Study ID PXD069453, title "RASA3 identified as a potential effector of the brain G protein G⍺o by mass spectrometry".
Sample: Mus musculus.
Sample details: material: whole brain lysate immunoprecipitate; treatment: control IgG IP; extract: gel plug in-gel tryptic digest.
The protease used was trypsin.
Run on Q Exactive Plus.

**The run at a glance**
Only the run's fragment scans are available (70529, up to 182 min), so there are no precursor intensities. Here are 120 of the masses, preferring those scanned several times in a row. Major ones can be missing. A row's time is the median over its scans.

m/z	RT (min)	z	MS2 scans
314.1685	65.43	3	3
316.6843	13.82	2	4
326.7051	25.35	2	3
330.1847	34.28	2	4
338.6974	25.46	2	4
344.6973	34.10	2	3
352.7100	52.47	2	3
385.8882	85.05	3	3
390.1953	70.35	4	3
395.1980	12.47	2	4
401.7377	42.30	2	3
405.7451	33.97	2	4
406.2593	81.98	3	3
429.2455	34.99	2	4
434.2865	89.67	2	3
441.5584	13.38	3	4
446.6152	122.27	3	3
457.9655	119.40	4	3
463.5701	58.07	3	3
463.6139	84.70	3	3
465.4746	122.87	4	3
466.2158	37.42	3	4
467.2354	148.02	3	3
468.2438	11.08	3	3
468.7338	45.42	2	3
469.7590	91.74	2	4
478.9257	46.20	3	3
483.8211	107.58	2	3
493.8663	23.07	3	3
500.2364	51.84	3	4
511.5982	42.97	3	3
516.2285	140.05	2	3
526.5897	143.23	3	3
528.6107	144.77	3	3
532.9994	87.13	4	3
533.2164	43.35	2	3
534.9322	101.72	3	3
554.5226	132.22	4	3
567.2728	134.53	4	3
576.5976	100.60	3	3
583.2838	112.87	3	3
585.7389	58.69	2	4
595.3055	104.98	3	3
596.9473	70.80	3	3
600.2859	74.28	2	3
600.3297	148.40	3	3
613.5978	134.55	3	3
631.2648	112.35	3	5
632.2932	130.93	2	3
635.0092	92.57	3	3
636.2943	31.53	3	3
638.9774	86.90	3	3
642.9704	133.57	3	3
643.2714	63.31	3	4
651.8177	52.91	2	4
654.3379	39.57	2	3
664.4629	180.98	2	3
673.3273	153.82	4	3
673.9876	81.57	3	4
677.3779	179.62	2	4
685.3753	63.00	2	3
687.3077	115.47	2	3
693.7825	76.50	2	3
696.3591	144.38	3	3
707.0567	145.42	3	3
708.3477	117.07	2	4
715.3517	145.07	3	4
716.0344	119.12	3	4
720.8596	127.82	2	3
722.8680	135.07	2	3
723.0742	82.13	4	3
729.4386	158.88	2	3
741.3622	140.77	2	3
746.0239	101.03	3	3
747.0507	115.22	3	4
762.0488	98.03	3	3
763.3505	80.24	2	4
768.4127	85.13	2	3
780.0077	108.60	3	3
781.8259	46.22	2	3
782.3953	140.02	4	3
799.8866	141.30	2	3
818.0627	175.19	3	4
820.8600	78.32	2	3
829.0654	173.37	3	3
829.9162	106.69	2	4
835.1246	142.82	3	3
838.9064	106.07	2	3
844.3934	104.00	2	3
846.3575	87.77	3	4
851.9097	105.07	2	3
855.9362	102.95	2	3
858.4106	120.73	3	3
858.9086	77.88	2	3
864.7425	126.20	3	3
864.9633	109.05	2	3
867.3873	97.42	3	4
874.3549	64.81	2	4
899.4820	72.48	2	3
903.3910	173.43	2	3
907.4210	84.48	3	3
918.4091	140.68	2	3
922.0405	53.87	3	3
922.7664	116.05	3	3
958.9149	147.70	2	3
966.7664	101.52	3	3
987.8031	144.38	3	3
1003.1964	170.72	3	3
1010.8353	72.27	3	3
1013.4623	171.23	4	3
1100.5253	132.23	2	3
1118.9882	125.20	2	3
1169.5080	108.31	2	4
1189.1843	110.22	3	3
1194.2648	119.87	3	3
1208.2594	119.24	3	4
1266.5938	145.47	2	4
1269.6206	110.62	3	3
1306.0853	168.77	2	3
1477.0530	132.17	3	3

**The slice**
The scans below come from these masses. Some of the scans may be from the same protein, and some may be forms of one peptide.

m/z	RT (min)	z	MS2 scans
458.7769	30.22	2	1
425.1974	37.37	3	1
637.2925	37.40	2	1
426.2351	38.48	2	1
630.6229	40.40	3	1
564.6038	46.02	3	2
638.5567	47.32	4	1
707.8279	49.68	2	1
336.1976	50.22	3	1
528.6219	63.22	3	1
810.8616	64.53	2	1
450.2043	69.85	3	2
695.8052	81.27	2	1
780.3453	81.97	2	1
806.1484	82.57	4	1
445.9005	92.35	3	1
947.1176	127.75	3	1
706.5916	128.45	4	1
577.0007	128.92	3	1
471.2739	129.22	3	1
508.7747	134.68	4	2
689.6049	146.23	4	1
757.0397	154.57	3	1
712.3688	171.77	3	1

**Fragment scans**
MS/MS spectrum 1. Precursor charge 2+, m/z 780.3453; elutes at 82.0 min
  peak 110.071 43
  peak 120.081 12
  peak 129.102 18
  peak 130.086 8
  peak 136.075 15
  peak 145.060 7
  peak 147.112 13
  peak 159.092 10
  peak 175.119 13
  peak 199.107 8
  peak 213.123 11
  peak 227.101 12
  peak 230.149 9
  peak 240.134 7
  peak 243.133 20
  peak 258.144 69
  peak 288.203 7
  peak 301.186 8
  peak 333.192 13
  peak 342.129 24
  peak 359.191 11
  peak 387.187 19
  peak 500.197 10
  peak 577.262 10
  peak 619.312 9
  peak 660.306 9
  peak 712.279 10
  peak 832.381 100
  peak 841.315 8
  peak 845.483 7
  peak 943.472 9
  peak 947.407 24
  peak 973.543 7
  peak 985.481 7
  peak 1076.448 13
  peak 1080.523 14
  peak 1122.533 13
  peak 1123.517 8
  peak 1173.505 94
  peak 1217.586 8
Top candidate: SGLEPEDPSADEWK, 0.99
What each peak is: 147.112 is y1, 333.192 is y2, 577.262 is y4, 832.381 is y7, 947.407 is y8, 1076.448 is y9, 1173.505 is y10, 145.060 is b2, 258.144 is b3, 387.187 is b4, 129.102 is y1-H2O, 130.086 is y1-NH3, 240.134 is b3-H2O, 230.149 is a3, 359.191 is a4, 199.107 is EP-CO internal, 227.101 is EP internal, 243.133 is LE internal, 342.129 is PED internal, 500.197 is PSADE internal, 159.092 is W immonium

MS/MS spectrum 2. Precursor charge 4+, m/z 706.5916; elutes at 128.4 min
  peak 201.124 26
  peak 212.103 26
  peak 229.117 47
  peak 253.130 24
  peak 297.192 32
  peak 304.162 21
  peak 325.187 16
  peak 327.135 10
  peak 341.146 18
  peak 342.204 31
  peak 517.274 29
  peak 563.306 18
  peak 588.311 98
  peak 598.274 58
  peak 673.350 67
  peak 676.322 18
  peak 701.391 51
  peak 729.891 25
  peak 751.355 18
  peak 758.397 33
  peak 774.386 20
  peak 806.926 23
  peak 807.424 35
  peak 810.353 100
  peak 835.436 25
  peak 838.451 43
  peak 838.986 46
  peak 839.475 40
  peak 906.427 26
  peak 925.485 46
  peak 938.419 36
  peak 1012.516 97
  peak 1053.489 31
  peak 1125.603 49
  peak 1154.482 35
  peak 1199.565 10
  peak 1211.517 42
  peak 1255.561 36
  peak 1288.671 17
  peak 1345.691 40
Top candidate: [Delta:H(2)C(2)]-NWRDPDQTDGPGLGYLSSHIANVER, 0.65
What each peak is: 304.162 is y2, 517.274 is y4, 588.311 is y5, 701.391 is y6, 838.451 is y7, 925.485 is y8, 1012.516 is y9, 1125.603 is y10, 563.306 is y10++, 1288.671 is y11, 1345.691 is y12, 673.350 is y12++, 729.891 is y13++, 758.397 is y14++, 806.926 is y15++, 835.436 is y16++, 598.274 is b4, 810.353 is b6, 938.419 is b7, 1154.482 is b9, 1211.517 is b10, 906.427 is b16++, 201.124 is LS internal, 212.103 is GPG internal, 229.117 is VE internal, 325.187 is GPGL internal, 341.146 is PDQ internal, 807.424 is y15++ isotope

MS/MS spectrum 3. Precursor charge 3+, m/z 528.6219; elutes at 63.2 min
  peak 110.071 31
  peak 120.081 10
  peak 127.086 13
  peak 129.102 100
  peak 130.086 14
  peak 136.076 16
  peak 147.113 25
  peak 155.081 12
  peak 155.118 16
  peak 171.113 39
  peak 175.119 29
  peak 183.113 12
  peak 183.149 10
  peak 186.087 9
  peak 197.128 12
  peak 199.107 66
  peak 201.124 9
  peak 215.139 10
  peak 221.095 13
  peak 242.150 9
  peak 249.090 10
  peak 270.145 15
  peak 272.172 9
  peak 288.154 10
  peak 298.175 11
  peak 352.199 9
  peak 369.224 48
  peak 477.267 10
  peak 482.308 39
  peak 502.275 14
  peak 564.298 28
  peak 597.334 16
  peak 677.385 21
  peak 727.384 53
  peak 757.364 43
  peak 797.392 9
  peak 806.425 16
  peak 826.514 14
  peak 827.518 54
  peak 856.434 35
Top candidate: SSLIISQQPQAQQR, 0.90
What each peak is: 175.119 is y1, 502.275 is y4, 727.384 is y6, 288.154 is b3, 270.145 is b3-H2O

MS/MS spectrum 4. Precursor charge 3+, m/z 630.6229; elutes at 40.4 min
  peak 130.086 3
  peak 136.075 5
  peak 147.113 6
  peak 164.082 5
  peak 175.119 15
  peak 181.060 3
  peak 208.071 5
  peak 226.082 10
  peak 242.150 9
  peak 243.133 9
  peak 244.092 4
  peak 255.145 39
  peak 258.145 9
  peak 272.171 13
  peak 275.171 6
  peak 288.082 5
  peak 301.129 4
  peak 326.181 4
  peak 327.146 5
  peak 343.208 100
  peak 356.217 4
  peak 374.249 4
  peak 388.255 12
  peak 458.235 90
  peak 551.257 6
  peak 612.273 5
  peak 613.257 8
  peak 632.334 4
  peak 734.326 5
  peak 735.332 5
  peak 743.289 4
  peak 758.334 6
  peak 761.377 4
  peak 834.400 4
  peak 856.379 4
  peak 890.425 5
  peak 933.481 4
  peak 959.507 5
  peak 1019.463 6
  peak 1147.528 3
Top candidate: unassigned

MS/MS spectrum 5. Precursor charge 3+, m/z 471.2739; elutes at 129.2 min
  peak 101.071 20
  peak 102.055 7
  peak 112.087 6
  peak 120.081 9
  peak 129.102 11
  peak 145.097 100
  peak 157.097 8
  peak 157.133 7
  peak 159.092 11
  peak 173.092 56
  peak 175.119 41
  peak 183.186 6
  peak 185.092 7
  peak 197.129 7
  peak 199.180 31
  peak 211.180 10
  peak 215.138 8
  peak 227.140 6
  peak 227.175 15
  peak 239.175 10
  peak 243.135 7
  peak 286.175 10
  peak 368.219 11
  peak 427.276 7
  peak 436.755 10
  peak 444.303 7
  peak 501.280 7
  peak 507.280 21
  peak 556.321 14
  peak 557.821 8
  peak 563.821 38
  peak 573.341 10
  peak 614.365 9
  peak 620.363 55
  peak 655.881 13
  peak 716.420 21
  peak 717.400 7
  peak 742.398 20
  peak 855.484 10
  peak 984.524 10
Top candidate: ATATVRPAAQ[Deamidated]RLR, 0.30
What each peak is: 175.119 is y1, 444.303 is y3, 573.341 is y4, 620.363 is y11++, 173.092 is b2, 427.276 is y3-NH3, 556.321 is y4-NH3, 145.097 is a2, 112.087 is R-NH3 immonium

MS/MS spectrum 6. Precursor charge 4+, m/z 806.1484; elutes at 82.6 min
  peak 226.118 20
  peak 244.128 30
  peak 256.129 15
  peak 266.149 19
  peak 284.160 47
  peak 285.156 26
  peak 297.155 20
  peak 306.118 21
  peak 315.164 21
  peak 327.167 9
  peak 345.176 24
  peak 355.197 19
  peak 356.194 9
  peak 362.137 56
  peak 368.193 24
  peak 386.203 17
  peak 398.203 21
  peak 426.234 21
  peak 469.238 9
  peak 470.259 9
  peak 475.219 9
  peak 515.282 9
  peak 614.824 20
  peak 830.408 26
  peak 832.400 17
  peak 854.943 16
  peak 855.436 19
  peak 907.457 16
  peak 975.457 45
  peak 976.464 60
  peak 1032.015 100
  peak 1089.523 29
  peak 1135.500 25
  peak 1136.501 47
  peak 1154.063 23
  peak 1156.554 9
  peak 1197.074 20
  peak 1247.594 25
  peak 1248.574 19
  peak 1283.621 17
Top candidate: VTTAAAAAATSQDPEQHLTELREPASGTNQR, 0.90
What each peak is: 830.408 is y8, 614.824 is y11++, 854.943 is y15++, 1032.015 is y18++, 1089.523 is y19++, 1197.074 is y21++, 1247.594 is y22++, 515.282 is b6, 284.160 is b3-H2O, 355.197 is b4-H2O, 426.234 is b5-H2O, 226.118 is TAA-H2O internal, 244.128 is TAA internal, 256.129 is PAS internal, 285.156 is AAAA internal, 315.164 is TAAA internal, 345.176 is TTAA internal

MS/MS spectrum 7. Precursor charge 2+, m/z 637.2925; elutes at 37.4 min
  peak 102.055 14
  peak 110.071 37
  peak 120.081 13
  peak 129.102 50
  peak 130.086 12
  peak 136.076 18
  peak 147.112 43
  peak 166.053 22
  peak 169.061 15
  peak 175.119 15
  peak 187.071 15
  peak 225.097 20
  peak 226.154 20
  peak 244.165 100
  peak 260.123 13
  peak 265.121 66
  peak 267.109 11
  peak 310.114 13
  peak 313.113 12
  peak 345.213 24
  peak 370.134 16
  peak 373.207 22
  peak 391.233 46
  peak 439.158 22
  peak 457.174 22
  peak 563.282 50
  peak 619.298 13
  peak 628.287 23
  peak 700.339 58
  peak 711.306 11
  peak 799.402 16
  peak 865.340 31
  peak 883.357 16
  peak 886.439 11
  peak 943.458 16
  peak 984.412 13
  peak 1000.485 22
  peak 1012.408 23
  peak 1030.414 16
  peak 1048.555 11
Top candidate: EGSGGSVHGDFPK, 0.99
What each peak is: 147.112 is y1, 244.165 is y2, 391.233 is y3, 563.282 is y5, 700.339 is y6, 799.402 is y7, 886.439 is y8, 943.458 is y9, 1000.485 is y10, 187.071 is b2, 711.306 is b8, 883.357 is b10, 1030.414 is b11, 129.102 is y1-H2O, 130.086 is y1-NH3, 226.154 is y2-H2O, 169.061 is b2-H2O, 313.113 is b4-H2O, 370.134 is b5-H2O, 865.340 is b10-H2O, 1012.408 is b11-H2O, 102.055 is a1, 628.287 is prec-H2O++, 310.114 is HGD internal, 110.071 is H immonium, 120.081 is F immonium

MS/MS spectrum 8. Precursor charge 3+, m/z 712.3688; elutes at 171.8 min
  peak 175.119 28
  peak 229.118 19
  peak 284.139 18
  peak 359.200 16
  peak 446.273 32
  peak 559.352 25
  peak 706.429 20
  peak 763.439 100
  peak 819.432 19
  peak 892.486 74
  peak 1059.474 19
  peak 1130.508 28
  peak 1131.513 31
Top candidate: VEMREDALDALEGFLASLR, 0.90
What each peak is: 175.119 is y1, 446.273 is y4, 559.352 is y5, 706.429 is y6, 763.439 is y7, 892.486 is y8, 229.118 is b2, 1059.474 is b9, 1130.508 is b10, 1131.513 is b10 isotope

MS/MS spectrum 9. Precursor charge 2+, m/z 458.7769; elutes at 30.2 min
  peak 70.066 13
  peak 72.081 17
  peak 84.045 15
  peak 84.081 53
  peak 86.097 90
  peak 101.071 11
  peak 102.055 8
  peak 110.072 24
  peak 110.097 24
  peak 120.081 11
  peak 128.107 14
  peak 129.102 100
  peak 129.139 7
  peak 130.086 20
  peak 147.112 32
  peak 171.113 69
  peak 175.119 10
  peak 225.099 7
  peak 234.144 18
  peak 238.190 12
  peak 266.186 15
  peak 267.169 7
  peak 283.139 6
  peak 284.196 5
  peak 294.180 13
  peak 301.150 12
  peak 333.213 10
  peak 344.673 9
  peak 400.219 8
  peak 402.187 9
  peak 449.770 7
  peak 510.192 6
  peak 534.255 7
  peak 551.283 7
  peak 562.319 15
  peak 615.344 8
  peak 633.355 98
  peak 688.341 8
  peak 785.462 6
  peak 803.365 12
Top candidate: [Acetyl]-LKATQVSK, 0.80 or LK[Acetyl]ATQVSK, 0.05
Positional isomers that this scan does not fully resolve.
What each peak is for the leading candidate: 147.112 is y1, 234.144 is y2, 333.213 is y3, 562.319 is y5, 633.355 is y6, 284.196 is b2, 129.102 is y1-H2O, 130.086 is y1-NH3, 615.344 is y6-H2O, 266.186 is b2-H2O, 267.169 is b2-NH3, 128.107 is a1, 449.770 is prec-H2O++, 283.139 is ATQ-H2O internal, 301.150 is ATQ internal, 400.219 is ATQV internal, 72.081 is V immonium, 84.045 is Q-NH3 immonium, 84.081 is K-NH3 immonium, 86.097 is L/I immonium, 101.071 is Q immonium

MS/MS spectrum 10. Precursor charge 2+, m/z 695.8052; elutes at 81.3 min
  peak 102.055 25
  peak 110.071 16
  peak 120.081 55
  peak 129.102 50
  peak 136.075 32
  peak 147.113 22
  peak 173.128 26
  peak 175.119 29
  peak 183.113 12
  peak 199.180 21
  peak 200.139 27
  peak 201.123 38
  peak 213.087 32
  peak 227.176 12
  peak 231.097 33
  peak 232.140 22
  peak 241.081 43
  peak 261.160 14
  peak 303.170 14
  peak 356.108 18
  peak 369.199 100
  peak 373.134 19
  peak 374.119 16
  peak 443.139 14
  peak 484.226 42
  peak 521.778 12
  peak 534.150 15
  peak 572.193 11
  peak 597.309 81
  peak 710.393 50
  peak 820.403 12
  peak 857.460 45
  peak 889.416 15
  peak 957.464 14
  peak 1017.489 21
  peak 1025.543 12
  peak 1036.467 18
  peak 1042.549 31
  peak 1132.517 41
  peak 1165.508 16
Top candidate: [Acetyl]-SEDC[Carbamidomethyl]FILDHGR, 0.90
What each peak is: 175.119 is y1, 232.140 is y2, 369.199 is y3, 484.226 is y4, 597.309 is y5, 710.393 is y6, 857.460 is y7, 1017.489 is y8, 1132.517 is y9, 374.119 is b3, 534.150 is b4, 241.081 is b2-H2O, 356.108 is b3-H2O, 102.055 is a1, 231.097 is a2, 199.180 is IL-CO internal, 227.176 is IL internal, 261.160 is FI internal, 110.071 is H immonium, 120.081 is F immonium

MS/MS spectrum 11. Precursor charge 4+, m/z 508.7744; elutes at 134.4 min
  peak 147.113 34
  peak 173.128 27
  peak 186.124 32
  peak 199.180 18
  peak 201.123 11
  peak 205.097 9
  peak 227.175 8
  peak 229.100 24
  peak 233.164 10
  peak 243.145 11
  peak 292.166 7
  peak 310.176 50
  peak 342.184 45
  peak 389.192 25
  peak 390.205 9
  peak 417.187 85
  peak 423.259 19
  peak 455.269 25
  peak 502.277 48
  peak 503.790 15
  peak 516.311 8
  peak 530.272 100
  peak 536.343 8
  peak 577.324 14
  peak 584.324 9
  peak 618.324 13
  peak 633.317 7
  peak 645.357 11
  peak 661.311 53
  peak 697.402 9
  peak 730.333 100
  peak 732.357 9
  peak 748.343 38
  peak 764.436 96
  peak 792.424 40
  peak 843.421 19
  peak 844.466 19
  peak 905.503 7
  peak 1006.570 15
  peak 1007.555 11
Top candidate: EPAHLMSLFGGKPMIIYK, 0.90
What each peak is: 147.113 is y1, 310.176 is y2, 423.259 is y3, 536.343 is y4, 764.436 is y6, 1006.570 is y9, 503.790 is y9++, 577.324 is y10++, 292.166 is y2-H2O, 417.187 is b4-H2O, 530.272 is b5-H2O, 661.311 is b6-H2O, 748.343 is b7-H2O, 173.128 is SL-CO internal, 186.124 is GK internal, 199.180 is II-CO internal, 201.123 is SL internal, 205.097 is FG internal, 227.175 is II internal, 229.100 is PM internal, 243.145 is GGK internal, 342.184 is PMI internal, 455.269 is PMII internal

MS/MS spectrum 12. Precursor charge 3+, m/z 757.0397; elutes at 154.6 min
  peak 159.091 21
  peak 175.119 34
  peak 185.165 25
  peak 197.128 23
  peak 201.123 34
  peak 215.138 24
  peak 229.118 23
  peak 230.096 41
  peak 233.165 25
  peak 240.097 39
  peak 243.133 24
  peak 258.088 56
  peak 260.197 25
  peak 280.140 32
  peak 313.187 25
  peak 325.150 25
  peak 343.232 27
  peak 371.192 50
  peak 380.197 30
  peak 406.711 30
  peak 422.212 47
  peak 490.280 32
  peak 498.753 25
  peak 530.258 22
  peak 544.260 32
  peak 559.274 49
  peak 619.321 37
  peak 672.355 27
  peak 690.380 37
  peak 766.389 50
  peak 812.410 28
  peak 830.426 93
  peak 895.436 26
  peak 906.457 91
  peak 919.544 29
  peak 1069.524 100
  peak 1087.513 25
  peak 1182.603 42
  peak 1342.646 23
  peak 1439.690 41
Top candidate: HGNIHLSAPC[Carbamidomethyl]IYSEVMEALK, 0.99
What each peak is: 260.197 is y2, 690.380 is y6, 906.457 is y8, 1069.524 is y9, 1182.603 is y10, 1342.646 is y11, 1439.690 is y12, 422.212 is b4, 559.274 is b5, 280.140 is b5++, 672.355 is b6, 380.197 is b7++, 830.426 is b8, 1087.513 is b10, 544.260 is b10++, 371.192 is b7-H2O++, 812.410 is b8-H2O, 406.711 is b8-H2O++, 201.123 is LS internal, 229.118 is EV internal, 230.096 is PC[Carbamidomethyl]-CO internal, 258.088 is PC[Carbamidomethyl] internal

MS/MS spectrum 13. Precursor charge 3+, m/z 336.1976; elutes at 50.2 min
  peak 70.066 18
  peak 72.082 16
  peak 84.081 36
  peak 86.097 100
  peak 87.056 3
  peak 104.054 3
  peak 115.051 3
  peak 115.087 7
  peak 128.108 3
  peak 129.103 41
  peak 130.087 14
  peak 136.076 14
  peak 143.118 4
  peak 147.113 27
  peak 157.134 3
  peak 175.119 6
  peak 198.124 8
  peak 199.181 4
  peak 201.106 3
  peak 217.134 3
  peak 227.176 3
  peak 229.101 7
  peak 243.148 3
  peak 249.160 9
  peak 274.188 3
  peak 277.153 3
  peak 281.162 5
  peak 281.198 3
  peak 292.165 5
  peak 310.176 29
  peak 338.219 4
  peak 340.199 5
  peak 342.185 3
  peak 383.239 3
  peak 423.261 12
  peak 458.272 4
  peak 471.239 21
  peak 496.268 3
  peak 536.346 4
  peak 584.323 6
Compared with scan 11, this peptide measures about 1025.50 Da lighter. The peaks in common include scan 11's y1, y2, y3 and y4.
Top candidate: GGKPMIIYK, 0.99
What each peak is: 147.113 is y1, 310.176 is y2, 423.261 is y3, 536.346 is y4, 115.051 is b2, 243.148 is b3, 340.199 is b4, 471.239 is b5, 584.323 is b6, 129.103 is y1-H2O, 130.087 is y1-NH3, 292.165 is y2-H2O, 87.056 is a2, 199.181 is II-CO internal, 201.106 is PM-CO internal, 227.176 is II internal, 229.101 is PM internal, 249.160 is IY-CO internal, 277.153 is IY internal, 342.185 is PMI internal, 70.066 is P immonium, 84.081 is K-NH3 immonium, 86.097 is L/I immonium, 104.054 is M immonium, 136.076 is Y immonium

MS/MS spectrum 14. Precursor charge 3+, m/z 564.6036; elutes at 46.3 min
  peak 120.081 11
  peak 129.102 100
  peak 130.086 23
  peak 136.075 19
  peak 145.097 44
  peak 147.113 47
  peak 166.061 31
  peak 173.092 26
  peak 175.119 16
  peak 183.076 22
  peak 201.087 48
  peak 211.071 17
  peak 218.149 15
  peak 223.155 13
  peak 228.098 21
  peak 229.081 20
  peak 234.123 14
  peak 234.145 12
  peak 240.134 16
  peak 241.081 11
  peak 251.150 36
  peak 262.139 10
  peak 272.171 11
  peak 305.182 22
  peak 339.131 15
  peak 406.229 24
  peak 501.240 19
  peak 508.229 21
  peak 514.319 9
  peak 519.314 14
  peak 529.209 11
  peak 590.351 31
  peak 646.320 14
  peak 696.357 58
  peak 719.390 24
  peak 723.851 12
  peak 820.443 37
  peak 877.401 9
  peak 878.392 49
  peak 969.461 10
Top candidate: [Delta:H(2)C(2)]-DSQEEEKTEALTSAK, 0.85
What each peak is: 147.113 is y1, 218.149 is y2, 305.182 is y3, 406.229 is y4, 519.314 is y5, 590.351 is y6, 719.390 is y7, 820.443 is y8, 229.081 is b2, 129.102 is y1-H2O, 130.086 is y1-NH3, 723.851 is y13-NH3++, 211.071 is b2-H2O, 339.131 is b3-H2O, 201.087 is a2

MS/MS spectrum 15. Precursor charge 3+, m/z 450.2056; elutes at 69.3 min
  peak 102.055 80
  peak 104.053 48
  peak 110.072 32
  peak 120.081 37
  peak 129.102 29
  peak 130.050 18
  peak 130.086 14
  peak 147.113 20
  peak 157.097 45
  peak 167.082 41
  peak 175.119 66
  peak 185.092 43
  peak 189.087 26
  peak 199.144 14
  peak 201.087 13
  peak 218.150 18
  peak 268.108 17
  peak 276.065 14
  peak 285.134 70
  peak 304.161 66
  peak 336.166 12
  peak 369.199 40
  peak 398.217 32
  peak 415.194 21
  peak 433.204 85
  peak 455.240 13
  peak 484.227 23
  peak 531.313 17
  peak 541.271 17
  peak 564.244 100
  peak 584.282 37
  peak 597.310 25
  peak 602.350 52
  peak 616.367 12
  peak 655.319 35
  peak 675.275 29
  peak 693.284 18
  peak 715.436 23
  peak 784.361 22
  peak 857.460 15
Top candidate: FHLGEAEMEER picked at isotope +1, 0.90
What each peak is: 175.119 is y1, 304.161 is y2, 433.204 is y3, 564.244 is y4, 693.284 is y5, 285.134 is b2, 398.217 is b3, 455.240 is b4, 584.282 is b5, 655.319 is b6, 784.361 is b7, 415.194 is y3-H2O, 675.275 is y5-H2O, 201.087 is EA internal, 102.055 is E immonium, 104.053 is M immonium, 110.072 is H immonium, 120.081 is F immonium
Another precursor seems to contribute: SEDC[Carbamidomethyl]FILDHGR, 3+, precursor 450.20. Ions: 369.199 is y3, 484.227 is y4, 597.310 is y5, 857.460 is y7

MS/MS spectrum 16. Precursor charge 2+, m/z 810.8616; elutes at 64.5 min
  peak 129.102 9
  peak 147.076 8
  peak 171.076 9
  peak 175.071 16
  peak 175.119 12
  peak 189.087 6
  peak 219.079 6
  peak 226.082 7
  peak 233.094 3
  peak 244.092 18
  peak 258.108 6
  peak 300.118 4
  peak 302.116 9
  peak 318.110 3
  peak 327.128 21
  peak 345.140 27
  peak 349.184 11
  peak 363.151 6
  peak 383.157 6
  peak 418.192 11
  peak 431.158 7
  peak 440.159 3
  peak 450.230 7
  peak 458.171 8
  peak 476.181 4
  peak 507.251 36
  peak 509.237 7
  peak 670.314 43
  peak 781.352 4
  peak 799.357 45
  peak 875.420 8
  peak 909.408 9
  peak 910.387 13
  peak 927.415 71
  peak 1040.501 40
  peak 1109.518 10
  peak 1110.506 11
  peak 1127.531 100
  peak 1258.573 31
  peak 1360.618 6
Top candidate: SSSTMSLQEYGTSSR, 0.99
What each peak is: 175.119 is y1, 349.184 is y3, 450.230 is y4, 507.251 is y5, 670.314 is y6, 799.357 is y7, 927.415 is y8, 1040.501 is y9, 1127.531 is y10, 1258.573 is y11, 175.071 is b2, 363.151 is b4, 781.352 is y7-H2O, 909.408 is y8-H2O, 910.387 is y8-NH3, 1109.518 is y10-H2O, 1110.506 is y10-NH3, 244.092 is b3-H2O, 345.140 is b4-H2O, 476.181 is b5-H2O, 147.076 is a2, 171.076 is ST-H2O internal, 189.087 is ST internal, 219.079 is MS internal, 233.094 is TM internal, 258.108 is QE internal

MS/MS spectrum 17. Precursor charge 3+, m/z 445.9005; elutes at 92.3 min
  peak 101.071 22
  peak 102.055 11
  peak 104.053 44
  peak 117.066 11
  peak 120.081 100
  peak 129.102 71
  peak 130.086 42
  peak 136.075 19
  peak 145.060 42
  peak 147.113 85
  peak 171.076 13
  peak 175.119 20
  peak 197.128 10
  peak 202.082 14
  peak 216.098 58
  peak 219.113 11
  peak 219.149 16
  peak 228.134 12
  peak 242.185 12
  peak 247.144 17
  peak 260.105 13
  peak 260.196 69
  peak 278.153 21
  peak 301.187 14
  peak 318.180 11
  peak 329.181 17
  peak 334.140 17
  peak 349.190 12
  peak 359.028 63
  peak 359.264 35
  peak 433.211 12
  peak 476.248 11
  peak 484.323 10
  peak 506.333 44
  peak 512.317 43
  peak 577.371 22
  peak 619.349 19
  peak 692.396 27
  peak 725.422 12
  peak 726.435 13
Top candidate: SGALNSNDAFVLK, 0.99
What each peak is: 147.113 is y1, 260.196 is y2, 359.264 is y3, 506.333 is y4, 577.371 is y5, 692.396 is y6, 145.060 is b2, 216.098 is b3, 329.181 is b4, 129.102 is y1-H2O, 130.086 is y1-NH3, 242.185 is y2-H2O, 117.066 is a2, 301.187 is a4, 202.082 is NS internal, 219.113 is AF internal, 219.149 is FV-CO internal, 228.134 is LN internal, 247.144 is FV internal, 318.180 is AFV internal, 334.140 is DAF internal, 433.211 is DAFV internal, 120.081 is F immonium

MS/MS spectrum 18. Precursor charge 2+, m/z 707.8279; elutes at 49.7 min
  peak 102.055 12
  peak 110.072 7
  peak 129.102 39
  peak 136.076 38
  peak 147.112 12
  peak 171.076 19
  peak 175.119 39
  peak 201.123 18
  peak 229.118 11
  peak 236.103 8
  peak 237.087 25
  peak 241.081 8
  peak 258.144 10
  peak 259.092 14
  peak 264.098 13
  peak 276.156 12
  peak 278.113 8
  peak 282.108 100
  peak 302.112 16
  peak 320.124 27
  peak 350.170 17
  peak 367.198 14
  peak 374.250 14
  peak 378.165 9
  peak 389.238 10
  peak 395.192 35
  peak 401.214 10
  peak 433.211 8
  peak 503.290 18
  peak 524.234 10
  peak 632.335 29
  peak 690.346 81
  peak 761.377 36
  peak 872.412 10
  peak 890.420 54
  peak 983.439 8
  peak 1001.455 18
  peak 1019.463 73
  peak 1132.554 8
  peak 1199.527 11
Top candidate: SKSEMNYIEGEK, 0.85
What each peak is: 147.112 is y1, 276.156 is y2, 983.439 is y8, 1199.527 is y10, 129.102 is y1-H2O, 258.144 is y2-H2O, 102.055 is E immonium, 136.076 is Y immonium

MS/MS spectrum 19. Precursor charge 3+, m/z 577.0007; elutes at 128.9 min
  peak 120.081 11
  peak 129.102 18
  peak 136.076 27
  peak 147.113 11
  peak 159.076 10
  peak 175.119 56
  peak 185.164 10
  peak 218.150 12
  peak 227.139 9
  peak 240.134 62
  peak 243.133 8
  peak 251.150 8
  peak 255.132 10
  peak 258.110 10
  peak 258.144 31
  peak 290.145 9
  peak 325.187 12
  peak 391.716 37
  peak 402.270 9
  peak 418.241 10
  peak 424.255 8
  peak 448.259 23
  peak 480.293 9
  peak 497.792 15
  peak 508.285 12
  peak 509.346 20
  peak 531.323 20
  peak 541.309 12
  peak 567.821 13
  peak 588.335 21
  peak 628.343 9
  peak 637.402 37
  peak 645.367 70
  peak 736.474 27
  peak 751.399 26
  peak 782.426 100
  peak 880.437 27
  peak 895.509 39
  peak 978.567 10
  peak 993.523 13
Top candidate: KLAPVQVLEYGEAIAK, 0.99
What each peak is: 147.113 is y1, 218.150 is y2, 402.270 is y4, 588.335 is y6, 751.399 is y7, 880.437 is y8, 993.523 is y9, 509.346 is b5, 637.402 is b6, 736.474 is b7, 129.102 is y1-H2O, 258.110 is GEA internal, 325.187 is PVQ internal, 424.255 is PVQV internal, 136.076 is Y immonium

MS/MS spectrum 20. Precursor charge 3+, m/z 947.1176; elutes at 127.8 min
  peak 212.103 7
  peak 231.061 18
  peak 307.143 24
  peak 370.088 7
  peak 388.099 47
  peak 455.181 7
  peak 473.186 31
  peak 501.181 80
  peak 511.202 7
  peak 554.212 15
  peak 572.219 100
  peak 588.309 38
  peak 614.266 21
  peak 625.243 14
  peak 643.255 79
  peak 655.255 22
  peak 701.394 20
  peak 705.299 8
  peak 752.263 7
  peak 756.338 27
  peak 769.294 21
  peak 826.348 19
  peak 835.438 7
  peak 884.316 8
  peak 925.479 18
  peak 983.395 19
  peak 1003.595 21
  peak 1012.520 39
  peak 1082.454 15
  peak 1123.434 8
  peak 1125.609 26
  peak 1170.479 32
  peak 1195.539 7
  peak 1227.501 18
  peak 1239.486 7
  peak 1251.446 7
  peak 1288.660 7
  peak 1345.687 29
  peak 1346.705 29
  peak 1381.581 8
Top candidate: [Acetyl]-NWRDPDQTDGPGLGYLSSHIANVER, 0.80
What each peak is: 588.309 is y5, 701.394 is y6, 925.479 is y8, 1012.520 is y9, 1125.609 is y10, 1288.660 is y11, 1345.687 is y12, 835.438 is y16++, 614.266 is b4, 826.348 is b6, 1170.479 is b9, 1227.501 is b10, 1381.581 is b12, 212.103 is GPG internal

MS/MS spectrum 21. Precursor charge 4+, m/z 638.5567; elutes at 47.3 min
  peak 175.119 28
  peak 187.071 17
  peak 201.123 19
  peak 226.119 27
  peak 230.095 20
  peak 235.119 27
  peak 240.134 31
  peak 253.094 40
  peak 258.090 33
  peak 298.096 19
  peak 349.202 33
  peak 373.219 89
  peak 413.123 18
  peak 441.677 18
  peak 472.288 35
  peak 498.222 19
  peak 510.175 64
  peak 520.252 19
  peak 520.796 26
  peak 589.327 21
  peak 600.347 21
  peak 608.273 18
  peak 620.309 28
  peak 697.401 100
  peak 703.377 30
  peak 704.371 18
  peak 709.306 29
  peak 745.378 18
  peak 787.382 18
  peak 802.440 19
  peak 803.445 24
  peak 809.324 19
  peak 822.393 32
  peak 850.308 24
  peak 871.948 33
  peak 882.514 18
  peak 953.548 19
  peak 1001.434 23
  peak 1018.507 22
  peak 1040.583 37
Top candidate: ADLPC[Carbamidomethyl]HDPQDQPHSAGKPQVPTR, 0.99
What each peak is: 175.119 is y1, 373.219 is y3, 472.288 is y4, 600.347 is y5, 697.401 is y6, 349.202 is y6++, 882.514 is y8, 953.548 is y9, 1040.583 is y10, 520.796 is y10++, 589.327 is y11++, 871.948 is y16++, 187.071 is b2, 809.324 is b7, 226.119 is PQ internal, 230.095 is PC[Carbamidomethyl]-CO internal, 235.119 is PH internal, 253.094 is HD internal, 258.090 is PC[Carbamidomethyl] internal, 298.096 is C[Carbamidomethyl]H internal, 413.123 is C[Carbamidomethyl]HD internal, 510.175 is PC[Carbamidomethyl]HD internal

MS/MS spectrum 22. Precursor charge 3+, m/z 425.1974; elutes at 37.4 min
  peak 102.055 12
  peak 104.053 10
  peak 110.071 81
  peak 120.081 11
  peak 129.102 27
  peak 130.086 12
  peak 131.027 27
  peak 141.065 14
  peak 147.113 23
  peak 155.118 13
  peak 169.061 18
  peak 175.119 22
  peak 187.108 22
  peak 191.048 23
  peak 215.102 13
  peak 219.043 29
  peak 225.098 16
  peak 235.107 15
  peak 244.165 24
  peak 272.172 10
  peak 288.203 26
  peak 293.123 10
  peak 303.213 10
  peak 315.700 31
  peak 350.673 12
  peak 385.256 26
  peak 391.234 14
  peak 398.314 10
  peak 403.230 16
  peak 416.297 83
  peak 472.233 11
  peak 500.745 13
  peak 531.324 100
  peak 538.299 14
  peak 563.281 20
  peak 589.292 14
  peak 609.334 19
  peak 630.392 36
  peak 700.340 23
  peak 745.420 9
Same neutral mass as scan 7, at another charge and at about the same time. Shared peaks include that scan's y1, y2, y3, y5 and y6.
Top candidate: EGSGGSVHGDFPK, 0.99
What each peak is: 147.113 is y1, 244.165 is y2, 391.234 is y3, 563.281 is y5, 700.340 is y6, 350.673 is y6++, 472.233 is y9++, 500.745 is y10++, 129.102 is y1-H2O, 130.086 is y1-NH3, 169.061 is b2-H2O, 102.055 is a1, 110.071 is H immonium, 120.081 is F immonium

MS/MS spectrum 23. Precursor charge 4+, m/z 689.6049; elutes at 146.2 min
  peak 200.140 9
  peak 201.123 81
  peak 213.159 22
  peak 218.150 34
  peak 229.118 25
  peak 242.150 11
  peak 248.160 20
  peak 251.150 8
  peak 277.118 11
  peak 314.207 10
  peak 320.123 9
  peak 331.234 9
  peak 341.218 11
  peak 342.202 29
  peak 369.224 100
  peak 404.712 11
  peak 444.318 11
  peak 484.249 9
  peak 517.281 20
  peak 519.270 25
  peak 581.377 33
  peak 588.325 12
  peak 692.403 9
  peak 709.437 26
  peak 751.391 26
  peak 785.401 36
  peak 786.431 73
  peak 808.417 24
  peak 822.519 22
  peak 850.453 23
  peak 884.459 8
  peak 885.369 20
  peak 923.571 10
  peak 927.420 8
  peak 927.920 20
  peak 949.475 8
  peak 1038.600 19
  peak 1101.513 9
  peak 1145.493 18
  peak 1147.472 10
Top candidate: SILDLLQHGDHADGSSADTLQHLIAK, 0.90
What each peak is: 218.150 is y2, 331.234 is y3, 444.318 is y4, 581.377 is y5, 709.437 is y6, 822.519 is y7, 923.571 is y8, 1038.600 is y9, 201.123 is b2, 314.207 is b3, 200.140 is y2-H2O, 692.403 is y6-NH3, 342.202 is ILD internal

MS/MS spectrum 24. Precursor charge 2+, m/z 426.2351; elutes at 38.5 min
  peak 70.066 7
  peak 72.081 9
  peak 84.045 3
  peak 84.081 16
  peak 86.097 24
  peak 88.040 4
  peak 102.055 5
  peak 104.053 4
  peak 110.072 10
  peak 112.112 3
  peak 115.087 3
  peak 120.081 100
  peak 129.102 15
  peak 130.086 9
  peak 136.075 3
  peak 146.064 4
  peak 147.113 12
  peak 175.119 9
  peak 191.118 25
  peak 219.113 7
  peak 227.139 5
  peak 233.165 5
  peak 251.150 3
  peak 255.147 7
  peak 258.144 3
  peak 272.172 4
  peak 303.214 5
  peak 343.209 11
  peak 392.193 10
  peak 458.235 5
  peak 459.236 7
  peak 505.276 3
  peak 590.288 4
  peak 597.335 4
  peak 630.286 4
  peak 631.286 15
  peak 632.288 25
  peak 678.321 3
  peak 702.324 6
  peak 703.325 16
Top candidate: KM[Oxidation]KTAEK, 0.90
What each peak is: 147.113 is y1, 505.276 is b4, 129.102 is y1-H2O, 130.086 is y1-NH3, 258.144 is y2-H2O, 84.045 is E-H2O immonium, 84.081 is K-NH3 immonium, 102.055 is E immonium, 104.053 is M immonium

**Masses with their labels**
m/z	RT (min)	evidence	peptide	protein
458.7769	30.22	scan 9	[Acetyl]-LKATQVSK (site uncertain)	Gsn
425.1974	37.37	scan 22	EGSGGSVHGDFPK	Sorbs1
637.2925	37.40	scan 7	EGSGGSVHGDFPK	Sorbs1
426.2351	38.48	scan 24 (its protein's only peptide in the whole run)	KM[Oxidation]KTAEK	Khdc4 (rests on one peptide)
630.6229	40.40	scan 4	unknown	-
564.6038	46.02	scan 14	[Delta:H(2)C(2)]-DSQEEEKTEALTSAK	Gsn
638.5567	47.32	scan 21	ADLPC[Carbamidomethyl]HDPQDQPHSAGKPQVPTR	Sorbs1
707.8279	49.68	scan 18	SKSEMNYIEGEK	Sorbs1
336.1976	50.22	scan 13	GGKPMIIYK	Gsn
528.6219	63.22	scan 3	SSLIISQQPQAQQR	a variant or close relative of Sorbs1
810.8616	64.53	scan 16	SSSTMSLQEYGTSSR	Sorbs1
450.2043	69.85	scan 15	FHLGEAEMEER picked at isotope +1	Lancl2
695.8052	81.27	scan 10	[Acetyl]-SEDC[Carbamidomethyl]FILDHGR	Gsn
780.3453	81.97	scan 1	SGLEPEDPSADEWK	Sorbs1
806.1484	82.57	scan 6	VTTAAAAAATSQDPEQHLTELREPASGTNQR	Cops7a
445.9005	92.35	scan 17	SGALNSNDAFVLK	Gsn
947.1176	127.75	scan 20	[Acetyl]-NWRDPDQTDGPGLGYLSSHIANVER (uncertain)	Gsn, if the peptide is right
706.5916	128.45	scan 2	[Delta:H(2)C(2)]-NWRDPDQTDGPGLGYLSSHIANVER (uncertain)	Gsn, if the peptide is right
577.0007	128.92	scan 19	KLAPVQVLEYGEAIAK	Sorbs1
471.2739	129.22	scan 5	ATATVRPAAQ[Deamidated]RLR (only a guess)	Bphl, if the peptide is right
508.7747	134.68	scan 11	EPAHLMSLFGGKPMIIYK	Gsn
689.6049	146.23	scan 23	SILDLLQHGDHADGSSADTLQHLIAK	Syne2
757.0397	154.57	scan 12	HGNIHLSAPC[Carbamidomethyl]IYSEVMEALK	Pcmtd1
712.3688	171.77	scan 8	VEMREDALDALEGFLASLR	Syne2

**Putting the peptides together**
- Scans 1, 3, 7, 16, 18, 19, 21 and 22: 7 peptides of Sorbin and SH3 domain-containing protein 1 (Sorbs1, Q62417) or of its close relatives.
- Scans 8 and 23: 2 peptides of Nesprin-2 (Syne2, Q6ZWQ0). These scans cover residues 747-772 and 1314-1332 of its 6874 residues.
- Scans 9, 10, 11, 13, 14 and 17: 6 peptides of Gelsolin (Gsn, P13020). These scans cover residues 236-243, 326-336, 529-546, 583-595 and 712-726 of its 780 residues. Scans 2 and 20 may belong here too.